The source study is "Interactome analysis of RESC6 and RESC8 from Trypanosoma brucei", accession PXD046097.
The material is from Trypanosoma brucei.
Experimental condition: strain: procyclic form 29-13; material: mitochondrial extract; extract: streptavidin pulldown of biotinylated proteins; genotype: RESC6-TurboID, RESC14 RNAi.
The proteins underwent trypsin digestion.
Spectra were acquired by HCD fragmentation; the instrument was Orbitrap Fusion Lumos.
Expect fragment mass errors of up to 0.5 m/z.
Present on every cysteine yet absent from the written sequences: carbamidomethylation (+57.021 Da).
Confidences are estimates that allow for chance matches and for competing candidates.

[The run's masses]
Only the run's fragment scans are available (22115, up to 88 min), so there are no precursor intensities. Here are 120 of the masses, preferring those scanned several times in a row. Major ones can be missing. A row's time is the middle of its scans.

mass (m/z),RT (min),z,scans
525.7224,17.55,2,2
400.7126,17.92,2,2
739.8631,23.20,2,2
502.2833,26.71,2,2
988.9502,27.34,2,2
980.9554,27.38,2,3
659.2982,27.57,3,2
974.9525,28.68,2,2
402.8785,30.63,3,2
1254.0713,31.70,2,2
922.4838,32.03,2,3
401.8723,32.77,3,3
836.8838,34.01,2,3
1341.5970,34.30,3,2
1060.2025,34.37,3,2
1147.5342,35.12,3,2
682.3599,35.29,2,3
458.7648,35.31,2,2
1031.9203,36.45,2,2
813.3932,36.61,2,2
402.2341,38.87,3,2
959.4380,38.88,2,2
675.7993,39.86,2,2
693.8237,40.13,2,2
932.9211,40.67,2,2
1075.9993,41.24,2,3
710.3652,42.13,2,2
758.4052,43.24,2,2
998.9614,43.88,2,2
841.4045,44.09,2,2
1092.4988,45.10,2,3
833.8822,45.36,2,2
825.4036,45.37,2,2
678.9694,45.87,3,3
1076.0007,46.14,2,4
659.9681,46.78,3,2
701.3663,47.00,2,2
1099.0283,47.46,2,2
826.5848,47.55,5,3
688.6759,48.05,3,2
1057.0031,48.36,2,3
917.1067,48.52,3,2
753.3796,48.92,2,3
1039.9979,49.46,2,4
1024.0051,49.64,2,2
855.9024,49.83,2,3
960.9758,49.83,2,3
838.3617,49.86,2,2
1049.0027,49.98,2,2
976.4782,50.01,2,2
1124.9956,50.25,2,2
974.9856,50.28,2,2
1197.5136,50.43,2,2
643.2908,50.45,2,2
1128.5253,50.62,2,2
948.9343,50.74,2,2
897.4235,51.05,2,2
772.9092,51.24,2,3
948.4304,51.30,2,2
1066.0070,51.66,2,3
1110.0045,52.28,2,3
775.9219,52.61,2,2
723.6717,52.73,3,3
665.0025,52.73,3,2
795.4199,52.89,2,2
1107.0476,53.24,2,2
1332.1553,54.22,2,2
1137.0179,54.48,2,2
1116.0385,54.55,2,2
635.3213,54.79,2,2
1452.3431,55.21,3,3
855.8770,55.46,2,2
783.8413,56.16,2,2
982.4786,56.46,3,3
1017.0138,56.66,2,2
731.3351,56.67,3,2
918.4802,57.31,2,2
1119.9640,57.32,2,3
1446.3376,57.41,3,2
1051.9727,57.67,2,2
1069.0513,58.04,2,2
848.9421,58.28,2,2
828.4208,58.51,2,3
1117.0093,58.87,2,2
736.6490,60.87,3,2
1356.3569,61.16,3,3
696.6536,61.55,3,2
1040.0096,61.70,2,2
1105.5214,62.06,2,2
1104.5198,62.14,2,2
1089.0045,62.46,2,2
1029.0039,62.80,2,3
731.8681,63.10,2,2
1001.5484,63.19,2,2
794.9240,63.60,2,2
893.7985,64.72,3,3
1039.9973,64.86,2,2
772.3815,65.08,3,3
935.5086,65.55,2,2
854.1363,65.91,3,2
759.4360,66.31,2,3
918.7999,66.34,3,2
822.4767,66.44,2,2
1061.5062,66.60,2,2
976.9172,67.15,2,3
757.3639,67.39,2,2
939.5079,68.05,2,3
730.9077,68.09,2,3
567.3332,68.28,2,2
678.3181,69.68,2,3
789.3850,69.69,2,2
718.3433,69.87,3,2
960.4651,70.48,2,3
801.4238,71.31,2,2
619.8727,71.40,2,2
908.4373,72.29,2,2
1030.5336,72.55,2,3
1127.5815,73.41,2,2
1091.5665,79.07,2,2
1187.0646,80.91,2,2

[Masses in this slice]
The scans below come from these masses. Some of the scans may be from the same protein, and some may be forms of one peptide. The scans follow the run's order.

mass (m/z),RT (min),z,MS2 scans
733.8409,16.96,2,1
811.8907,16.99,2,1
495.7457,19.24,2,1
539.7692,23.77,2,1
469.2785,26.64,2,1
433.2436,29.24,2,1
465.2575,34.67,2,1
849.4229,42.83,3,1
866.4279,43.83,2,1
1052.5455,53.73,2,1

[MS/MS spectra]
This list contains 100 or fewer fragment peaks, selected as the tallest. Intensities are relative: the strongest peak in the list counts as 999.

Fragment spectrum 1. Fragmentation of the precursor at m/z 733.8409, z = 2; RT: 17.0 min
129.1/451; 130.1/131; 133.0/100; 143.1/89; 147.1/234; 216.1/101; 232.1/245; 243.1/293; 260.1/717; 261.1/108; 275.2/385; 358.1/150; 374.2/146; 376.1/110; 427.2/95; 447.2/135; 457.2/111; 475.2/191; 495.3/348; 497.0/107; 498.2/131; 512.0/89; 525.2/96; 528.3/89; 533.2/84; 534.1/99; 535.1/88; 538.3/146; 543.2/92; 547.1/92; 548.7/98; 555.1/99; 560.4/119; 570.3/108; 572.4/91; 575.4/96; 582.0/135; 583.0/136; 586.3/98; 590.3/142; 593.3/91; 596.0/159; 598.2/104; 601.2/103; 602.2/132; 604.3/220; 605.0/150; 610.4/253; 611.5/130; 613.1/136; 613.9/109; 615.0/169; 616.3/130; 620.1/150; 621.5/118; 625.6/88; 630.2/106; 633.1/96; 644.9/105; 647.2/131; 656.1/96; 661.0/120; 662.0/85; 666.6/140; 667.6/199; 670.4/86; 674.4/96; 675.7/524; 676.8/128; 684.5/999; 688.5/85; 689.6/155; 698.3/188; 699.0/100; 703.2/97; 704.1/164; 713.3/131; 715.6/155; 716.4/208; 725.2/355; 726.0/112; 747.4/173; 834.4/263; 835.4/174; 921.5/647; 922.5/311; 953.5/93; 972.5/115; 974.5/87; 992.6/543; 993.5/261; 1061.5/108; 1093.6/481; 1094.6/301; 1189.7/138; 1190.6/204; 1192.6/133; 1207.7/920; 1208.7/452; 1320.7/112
Best candidate: VCNTASSHDGYKK [0.99]
From: Paraflagellar rod protein (Tb03.5L5.480, Q580U4)
Identified fragments: 147.1 [y1+]; 275.2 [y2+]; 495.3 [y4+]; 610.4 [y5+]; 747.4 [y6+]; 834.4 [y7+]; 921.5 [y8+]; 992.6 [y9+]; 1093.6 [y10+]; 1207.7 [y11+]; 684.5 [y12++]; 260.1 [b2+]; 374.2 [b3+]; 475.2 [b4+]; 972.5 [b9+]; 1320.7 [b12+]; 129.1 [y1-H2O+]; 593.3 [y5-NH3+]; 974.5 [y9-H2O+]; 1190.6 [y11-NH3+]; 457.2 [b4-H2O+]; 528.3 [b5-H2O+]; 616.3 [b6-NH3+]; 232.1 [a2+]; 447.2 [a4+]; 725.2 [precursor-H2O++]; 611.5 [y5+ iso1]; 835.4 [y7+ iso1]; 922.5 [y8+ iso1]; 993.5 [y9+ iso1]; 1094.6 [y10+ iso1]; 1208.7 [y11+ iso1]

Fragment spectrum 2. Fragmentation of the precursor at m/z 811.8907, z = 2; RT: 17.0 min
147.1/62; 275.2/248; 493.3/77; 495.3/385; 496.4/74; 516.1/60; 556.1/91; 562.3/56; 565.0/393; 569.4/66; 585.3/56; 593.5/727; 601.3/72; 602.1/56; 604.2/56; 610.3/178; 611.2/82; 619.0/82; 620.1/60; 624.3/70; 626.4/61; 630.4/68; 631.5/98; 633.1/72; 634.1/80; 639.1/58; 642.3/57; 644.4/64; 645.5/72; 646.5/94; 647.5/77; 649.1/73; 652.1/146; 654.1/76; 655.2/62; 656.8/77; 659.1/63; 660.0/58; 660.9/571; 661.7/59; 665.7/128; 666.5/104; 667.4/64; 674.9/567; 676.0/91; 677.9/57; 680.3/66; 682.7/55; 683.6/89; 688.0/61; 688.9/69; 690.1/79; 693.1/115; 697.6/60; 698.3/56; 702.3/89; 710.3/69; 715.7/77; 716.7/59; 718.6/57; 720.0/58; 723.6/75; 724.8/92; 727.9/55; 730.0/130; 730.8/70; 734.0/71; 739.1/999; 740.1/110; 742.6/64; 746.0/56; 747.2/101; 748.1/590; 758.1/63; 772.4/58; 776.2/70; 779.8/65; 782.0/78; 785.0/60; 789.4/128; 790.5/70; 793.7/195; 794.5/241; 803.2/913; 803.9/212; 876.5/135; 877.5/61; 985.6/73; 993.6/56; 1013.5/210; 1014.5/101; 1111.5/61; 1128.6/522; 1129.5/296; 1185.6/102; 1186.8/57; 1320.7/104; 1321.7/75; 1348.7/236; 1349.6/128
Against scan 1, the neutral mass is about 156.10 Da heavier. The peaks in common include that scan's y1+, y2+, y4+ and y5+. Shifted by that mass: scan 1's b4+ to 631.5 (b5+ here), b9+ to 1128.6 (b10+ here).
Best candidate: RVCNTASSHDGYKK [0.99]
From: Paraflagellar rod protein (Tb03.5L5.480, Q580U4)
Identified fragments: 147.1 [y1+]; 275.2 [y2+]; 495.3 [y4+]; 610.3 [y5+]; 631.5 [b5+]; 702.3 [b6+]; 789.4 [b7+]; 876.5 [b8+]; 1013.5 [b9+]; 1128.6 [b10+]; 565.0 [b10++]; 1185.6 [b11+]; 593.5 [b11++]; 1348.7 [b12+]; 674.9 [b12++]; 739.1 [b13++]; 772.4 [b7-NH3+]; 1111.5 [b10-NH3+]; 803.2 [precursor-H2O++]; 496.4 [y4+ iso1]; 611.2 [y5+ iso1]; 790.5 [b7+ iso1]; 877.5 [b8+ iso1]; 1014.5 [b9+ iso1]; 1129.5 [b10+ iso1]; 1186.8 [b11+ iso1]

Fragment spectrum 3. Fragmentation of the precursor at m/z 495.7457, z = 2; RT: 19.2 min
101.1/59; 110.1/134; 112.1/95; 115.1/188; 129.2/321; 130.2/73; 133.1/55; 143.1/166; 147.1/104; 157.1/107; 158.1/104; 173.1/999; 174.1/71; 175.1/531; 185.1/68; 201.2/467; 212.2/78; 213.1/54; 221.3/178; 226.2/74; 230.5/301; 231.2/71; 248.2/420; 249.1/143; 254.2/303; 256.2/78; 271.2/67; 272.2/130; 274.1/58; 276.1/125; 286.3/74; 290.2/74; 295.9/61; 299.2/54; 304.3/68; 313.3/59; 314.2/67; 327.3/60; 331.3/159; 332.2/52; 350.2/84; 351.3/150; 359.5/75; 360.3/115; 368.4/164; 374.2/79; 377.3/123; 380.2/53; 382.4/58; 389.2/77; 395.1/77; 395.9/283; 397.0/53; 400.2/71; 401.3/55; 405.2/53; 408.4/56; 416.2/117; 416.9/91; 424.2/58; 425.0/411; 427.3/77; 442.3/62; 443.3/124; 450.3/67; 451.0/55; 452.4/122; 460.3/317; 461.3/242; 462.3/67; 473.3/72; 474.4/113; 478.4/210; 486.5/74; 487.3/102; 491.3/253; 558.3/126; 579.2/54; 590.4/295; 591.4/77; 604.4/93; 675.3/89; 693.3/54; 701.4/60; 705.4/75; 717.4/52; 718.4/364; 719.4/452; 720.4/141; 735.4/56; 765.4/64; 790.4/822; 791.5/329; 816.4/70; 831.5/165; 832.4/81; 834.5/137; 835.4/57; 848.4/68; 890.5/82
Best candidate: AALCDERR [0.99]
From: Paraflagellar rod protein (Tb03.5L5.480, Q580U4)
Identified fragments: 175.1 [y1+]; 331.3 [y2+]; 460.3 [y3+]; 735.4 [y5+]; 368.4 [y5++]; 848.4 [y6+]; 425.0 [y6++]; 143.1 [b2+]; 256.2 [b3+]; 416.2 [b4+]; 816.4 [b7+]; 157.1 [y1-H2O+]; 313.3 [y2-H2O+]; 314.2 [y2-NH3+]; 442.3 [y3-H2O+]; 443.3 [y3-NH3+]; 558.3 [y4-NH3+]; 717.4 [y5-H2O+]; 831.5 [y6-NH3+]; 115.1 [a2+]; 832.4 [y6-NH3+ iso1]

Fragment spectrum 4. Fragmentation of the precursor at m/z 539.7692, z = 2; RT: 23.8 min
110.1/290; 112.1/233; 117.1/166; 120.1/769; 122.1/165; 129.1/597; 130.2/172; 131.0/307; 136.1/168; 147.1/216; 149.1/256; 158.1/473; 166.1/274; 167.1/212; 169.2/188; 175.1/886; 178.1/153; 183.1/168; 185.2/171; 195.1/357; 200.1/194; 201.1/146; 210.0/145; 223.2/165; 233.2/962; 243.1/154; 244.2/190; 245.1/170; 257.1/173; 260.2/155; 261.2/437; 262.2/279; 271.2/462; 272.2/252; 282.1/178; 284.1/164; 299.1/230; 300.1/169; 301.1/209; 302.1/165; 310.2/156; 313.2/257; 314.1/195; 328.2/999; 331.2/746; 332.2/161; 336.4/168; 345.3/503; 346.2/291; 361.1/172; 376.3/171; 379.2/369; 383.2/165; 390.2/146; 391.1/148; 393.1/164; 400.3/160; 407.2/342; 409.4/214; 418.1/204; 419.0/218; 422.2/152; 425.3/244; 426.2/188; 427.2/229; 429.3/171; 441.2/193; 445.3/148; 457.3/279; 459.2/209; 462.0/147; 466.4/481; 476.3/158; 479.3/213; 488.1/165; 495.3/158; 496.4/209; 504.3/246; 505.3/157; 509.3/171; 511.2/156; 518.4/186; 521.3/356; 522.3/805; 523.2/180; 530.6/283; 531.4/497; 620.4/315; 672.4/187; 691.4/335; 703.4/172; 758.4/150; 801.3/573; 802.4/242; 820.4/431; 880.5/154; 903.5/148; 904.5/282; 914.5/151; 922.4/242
Best candidate: unassigned

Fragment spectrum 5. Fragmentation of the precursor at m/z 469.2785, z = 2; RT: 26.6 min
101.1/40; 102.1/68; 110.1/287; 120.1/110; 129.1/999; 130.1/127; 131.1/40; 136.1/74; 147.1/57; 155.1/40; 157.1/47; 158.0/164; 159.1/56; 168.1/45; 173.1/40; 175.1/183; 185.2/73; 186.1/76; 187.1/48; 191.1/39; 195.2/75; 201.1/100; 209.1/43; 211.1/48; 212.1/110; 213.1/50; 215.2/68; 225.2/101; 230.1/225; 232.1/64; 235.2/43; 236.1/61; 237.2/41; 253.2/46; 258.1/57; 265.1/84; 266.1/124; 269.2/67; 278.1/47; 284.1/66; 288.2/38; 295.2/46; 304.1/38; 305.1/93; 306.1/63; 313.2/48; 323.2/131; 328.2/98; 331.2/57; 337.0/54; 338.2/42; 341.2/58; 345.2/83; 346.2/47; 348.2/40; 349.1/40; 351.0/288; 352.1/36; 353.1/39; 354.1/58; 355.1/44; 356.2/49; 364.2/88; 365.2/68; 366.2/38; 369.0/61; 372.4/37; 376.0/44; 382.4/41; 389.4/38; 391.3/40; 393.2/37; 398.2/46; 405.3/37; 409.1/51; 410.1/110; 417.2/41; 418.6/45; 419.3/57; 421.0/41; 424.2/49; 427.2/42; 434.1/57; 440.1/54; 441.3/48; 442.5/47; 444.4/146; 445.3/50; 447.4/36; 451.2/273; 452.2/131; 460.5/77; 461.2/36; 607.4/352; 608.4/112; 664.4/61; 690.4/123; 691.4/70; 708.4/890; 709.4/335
Best candidate: TKTYVLGR [0.99]
From: Paraflagellar rod protein (Tb03.5L5.480, Q580U4)
Identified fragments: 175.1 [y1+]; 232.1 [y2+]; 345.2 [y3+]; 444.4 [y4+]; 607.4 [y5+]; 708.4 [y6+]; 230.1 [b2+]; 331.2 [b3+]; 157.1 [y1-H2O+]; 215.2 [y2-NH3+]; 328.2 [y3-NH3+]; 690.4 [y6-H2O+]; 212.1 [b2-H2O+]; 313.2 [b3-H2O+]; 136.1 [immonium Y]; 445.3 [y4+ iso1]; 608.4 [y5+ iso1]; 709.4 [y6+ iso1]

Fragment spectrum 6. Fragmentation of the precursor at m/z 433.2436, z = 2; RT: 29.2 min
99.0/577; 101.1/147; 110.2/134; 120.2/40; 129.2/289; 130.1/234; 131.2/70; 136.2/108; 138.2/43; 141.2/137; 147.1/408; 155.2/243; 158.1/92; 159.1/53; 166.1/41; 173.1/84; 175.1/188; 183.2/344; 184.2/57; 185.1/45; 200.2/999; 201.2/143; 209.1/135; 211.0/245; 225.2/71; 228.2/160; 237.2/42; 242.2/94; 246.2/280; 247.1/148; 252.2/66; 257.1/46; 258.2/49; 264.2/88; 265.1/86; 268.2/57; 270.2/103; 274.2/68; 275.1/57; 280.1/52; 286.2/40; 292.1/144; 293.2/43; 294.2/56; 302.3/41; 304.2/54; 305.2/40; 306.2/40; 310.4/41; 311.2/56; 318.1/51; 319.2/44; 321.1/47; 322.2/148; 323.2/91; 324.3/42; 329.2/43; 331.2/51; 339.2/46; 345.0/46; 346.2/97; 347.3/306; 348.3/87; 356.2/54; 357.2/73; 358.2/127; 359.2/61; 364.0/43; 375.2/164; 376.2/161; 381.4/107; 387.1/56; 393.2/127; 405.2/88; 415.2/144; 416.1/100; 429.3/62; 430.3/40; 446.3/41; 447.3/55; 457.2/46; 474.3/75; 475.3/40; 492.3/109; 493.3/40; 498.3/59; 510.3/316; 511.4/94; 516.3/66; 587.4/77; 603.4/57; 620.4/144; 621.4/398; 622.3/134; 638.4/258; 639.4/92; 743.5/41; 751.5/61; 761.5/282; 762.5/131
Best candidate: NLQYTVK [0.99]
From: Paraflagellar rod protein (Tb03.5L5.480, Q580U4)
Identified fragments: 147.1 [y1+]; 246.2 [y2+]; 347.3 [y3+]; 510.3 [y4+]; 638.4 [y5+]; 751.5 [y6+]; 228.2 [b2+]; 356.2 [b3+]; 129.2 [y1-H2O+]; 492.3 [y4-H2O+]; 621.4 [y5-NH3+]; 339.2 [b3-NH3+]; 603.4 [b5-NH3+]; 200.2 [a2+]; 620.4 [b5+ or y5-H2O+]; 136.2 [immonium Y]; 511.4 [y4+ iso1]; 622.3 [y5-NH3+ iso1]; 639.4 [y5+ iso1]

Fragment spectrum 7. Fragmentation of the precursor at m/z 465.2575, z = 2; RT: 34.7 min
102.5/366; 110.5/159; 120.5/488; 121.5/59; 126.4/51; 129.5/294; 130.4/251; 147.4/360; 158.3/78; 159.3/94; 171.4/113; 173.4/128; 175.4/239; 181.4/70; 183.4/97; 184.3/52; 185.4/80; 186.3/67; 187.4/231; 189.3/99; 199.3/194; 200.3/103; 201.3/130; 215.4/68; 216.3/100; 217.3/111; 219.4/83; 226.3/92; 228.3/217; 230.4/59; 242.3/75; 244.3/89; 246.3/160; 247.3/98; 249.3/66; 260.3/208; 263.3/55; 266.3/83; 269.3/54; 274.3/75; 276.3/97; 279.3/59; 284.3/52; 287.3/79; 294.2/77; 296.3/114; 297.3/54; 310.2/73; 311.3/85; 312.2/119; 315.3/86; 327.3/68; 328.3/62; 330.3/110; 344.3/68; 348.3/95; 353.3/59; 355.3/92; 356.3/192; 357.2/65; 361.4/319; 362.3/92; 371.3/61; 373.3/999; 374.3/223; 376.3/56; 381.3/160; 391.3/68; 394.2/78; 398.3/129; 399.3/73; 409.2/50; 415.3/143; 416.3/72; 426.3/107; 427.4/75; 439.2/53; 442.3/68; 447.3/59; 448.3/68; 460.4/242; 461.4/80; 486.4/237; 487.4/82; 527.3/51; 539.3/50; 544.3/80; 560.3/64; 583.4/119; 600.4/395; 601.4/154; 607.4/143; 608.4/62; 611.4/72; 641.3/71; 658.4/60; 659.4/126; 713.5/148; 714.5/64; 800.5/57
Best candidate: ESLNIPTR [0.99]
From: Paraflagellar rod protein (Tb03.5L5.480, Q580U4)
Identified fragments: 276.3 [y2+]; 373.3 [y3+]; 486.4 [y4+]; 600.4 [y5+]; 713.5 [y6+]; 800.5 [y7+]; 330.3 [b3+]; 355.3 [y3-H2O+]; 356.3 [y3-NH3+]; 583.4 [y5-NH3+]; 312.2 [b3-H2O+]; 426.3 [b4-H2O+]; 539.3 [b5-H2O+]; 357.2 [y3-NH3+ iso1]; 374.3 [y3+ iso1]; 487.4 [y4+ iso1]; 601.4 [y5+ iso1]; 714.5 [y6+ iso1]

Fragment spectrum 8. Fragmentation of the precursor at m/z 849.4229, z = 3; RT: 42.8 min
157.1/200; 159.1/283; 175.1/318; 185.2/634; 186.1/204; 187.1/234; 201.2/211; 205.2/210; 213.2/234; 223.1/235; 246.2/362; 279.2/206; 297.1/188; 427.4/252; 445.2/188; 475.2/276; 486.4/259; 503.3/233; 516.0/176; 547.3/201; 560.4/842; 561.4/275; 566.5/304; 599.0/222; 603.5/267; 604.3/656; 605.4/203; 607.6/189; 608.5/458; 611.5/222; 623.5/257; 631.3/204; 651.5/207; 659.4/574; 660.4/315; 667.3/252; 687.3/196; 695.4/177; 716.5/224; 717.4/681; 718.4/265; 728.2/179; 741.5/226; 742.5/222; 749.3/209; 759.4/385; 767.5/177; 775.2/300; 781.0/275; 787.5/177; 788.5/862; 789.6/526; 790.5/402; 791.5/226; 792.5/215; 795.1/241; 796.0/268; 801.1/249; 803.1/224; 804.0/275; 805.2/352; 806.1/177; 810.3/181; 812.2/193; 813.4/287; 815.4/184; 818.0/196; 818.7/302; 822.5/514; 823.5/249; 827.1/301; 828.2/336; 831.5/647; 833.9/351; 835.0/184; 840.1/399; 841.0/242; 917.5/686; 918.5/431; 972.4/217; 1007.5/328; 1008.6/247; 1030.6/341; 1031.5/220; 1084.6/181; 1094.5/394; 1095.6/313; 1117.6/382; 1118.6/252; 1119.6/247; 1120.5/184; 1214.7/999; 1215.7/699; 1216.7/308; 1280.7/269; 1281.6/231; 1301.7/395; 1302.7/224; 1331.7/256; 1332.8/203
Best candidate: IVKKEEEDICSPSLEALEENGR at M+1 [0.99]
From: Paraflagellar rod protein (Tb03.5L5.480, Q580U4)
Identified fragments: 175.1 [y1+]; 475.2 [y4+]; 604.3 [y5+]; 717.4 [y6+]; 788.5 [y7+]; 917.5 [y8+]; 1030.6 [y9+]; 516.0 [y9++]; 1117.6 [y10+]; 1214.7 [y11+]; 1301.7 [y12+]; 651.5 [y12++]; 213.2 [b2+]; 486.4 [b8++]; 1084.6 [b9+]; 1331.7 [b11+]; 185.2 [a2+]; 605.4 [y5+ iso1]; 718.4 [y6+ iso1]; 789.6 [y7+ iso1]; 918.5 [y8+ iso1]; 1031.5 [y9+ iso1]; 1118.6 [y10+ iso1]; 1215.7 [y11+ iso1]; 1302.7 [y12+ iso1]; 1332.8 [b11+ iso1]

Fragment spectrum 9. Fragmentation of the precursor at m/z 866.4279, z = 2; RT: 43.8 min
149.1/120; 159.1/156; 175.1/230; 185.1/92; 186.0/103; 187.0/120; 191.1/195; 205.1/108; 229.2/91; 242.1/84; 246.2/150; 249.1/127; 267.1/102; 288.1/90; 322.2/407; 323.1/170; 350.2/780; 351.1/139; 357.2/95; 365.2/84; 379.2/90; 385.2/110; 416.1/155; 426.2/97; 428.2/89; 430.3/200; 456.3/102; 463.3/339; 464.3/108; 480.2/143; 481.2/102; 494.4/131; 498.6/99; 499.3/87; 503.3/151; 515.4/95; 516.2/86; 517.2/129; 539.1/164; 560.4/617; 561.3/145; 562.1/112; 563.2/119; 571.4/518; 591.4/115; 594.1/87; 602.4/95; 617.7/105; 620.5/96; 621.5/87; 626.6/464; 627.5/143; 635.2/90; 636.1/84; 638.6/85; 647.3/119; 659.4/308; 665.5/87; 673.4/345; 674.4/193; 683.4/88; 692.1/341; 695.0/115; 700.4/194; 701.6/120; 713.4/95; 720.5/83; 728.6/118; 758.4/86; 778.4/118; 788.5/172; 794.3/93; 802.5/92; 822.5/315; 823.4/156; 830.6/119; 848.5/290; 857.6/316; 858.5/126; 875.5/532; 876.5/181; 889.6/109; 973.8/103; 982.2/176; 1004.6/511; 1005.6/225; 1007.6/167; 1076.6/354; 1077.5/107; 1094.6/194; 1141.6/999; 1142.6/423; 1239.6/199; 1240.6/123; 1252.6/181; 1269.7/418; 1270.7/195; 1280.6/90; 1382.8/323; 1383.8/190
Best candidate: YWLQHESDASVQLR [0.99]
From: Paraflagellar rod protein (Tb03.5L5.480, Q580U4)
Identified fragments: 175.1 [y1+]; 288.1 [y2+]; 515.4 [y4+]; 602.4 [y5+]; 673.4 [y6+]; 788.5 [y7+]; 875.5 [y8+]; 1004.6 [y9+]; 1141.6 [y10+]; 571.4 [y10++]; 1269.7 [y11+]; 1382.8 [y12+]; 692.1 [y12++]; 350.2 [b2+]; 463.3 [b3+]; 591.4 [b4+]; 322.2 [a2+]; 700.4 [a5+]; 857.6 [precursor-H2O++]; 159.1 [immonium W]; 351.1 [b2+ iso1]; 464.3 [b3+ iso1]; 674.4 [y6+ iso1]; 876.5 [y8+ iso1]; 1005.6 [y9+ iso1]; 1142.6 [y10+ iso1]; 1270.7 [y11+ iso1]; 1383.8 [y12+ iso1]

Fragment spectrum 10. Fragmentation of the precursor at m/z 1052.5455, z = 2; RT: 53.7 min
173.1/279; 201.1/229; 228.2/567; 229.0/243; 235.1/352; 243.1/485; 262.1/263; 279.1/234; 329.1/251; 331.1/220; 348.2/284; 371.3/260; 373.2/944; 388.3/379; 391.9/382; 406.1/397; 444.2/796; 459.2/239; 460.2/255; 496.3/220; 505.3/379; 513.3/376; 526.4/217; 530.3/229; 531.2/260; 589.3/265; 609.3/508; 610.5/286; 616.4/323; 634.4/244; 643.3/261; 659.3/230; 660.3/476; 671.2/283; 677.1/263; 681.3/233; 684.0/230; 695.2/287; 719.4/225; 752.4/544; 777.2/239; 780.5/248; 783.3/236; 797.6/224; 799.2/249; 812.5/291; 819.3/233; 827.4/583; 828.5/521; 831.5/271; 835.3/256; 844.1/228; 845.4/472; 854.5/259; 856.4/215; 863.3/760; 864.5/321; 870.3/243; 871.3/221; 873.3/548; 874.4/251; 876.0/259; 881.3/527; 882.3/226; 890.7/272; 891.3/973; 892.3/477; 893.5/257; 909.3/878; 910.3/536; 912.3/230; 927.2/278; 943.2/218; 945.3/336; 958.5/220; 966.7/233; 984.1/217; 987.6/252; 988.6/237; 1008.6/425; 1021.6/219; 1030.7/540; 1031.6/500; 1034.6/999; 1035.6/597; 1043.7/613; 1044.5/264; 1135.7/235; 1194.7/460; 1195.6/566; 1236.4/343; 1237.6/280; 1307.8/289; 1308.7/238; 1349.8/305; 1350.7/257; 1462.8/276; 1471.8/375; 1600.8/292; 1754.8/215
Best candidate: ELYVEYIYSLHHIAPEK [0.99]
From: Paraflagellar rod protein (Tb03.5L5.480, Q580U4)
Identified fragments: 373.2 [y3+]; 444.2 [y4+]; 831.5 [y7+]; 1031.6 [y9+]; 1194.7 [y10+]; 1307.8 [y11+]; 243.1 [b2+]; 406.1 [b3+]; 505.3 [b4+]; 634.4 [b5+]; 616.4 [b5-H2O+]; 1043.7 [precursor-H2O++]; 1308.7 [y11+ iso1]

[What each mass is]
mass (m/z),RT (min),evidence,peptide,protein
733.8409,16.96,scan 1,VCNTASSHDGYKK,Tb03.5L5.480
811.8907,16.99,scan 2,RVCNTASSHDGYKK,Tb03.5L5.480
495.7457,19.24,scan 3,AALCDERR,Tb03.5L5.480
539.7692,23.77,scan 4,no label,-
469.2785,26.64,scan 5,TKTYVLGR,Tb03.5L5.480
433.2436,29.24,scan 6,NLQYTVK,Tb03.5L5.480
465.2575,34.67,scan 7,ESLNIPTR,Tb03.5L5.480
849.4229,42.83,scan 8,IVKKEEEDICSPSLEALEENGR at M+1,Tb03.5L5.480
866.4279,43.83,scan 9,YWLQHESDASVQLR,Tb03.5L5.480
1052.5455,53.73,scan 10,ELYVEYIYSLHHIAPEK,Tb03.5L5.480

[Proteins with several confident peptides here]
- Scans 1, 2, 3, 5, 6, 7, 8, 9 and 10: 9 peptides of Paraflagellar rod protein (Tb03.5L5.480, Q580U4). These scans cover residues 11-18, 31-44, 87-93, 97-118, 172-185, 643-650, 1126-1133 and 1170-1186 of its 2128 residues.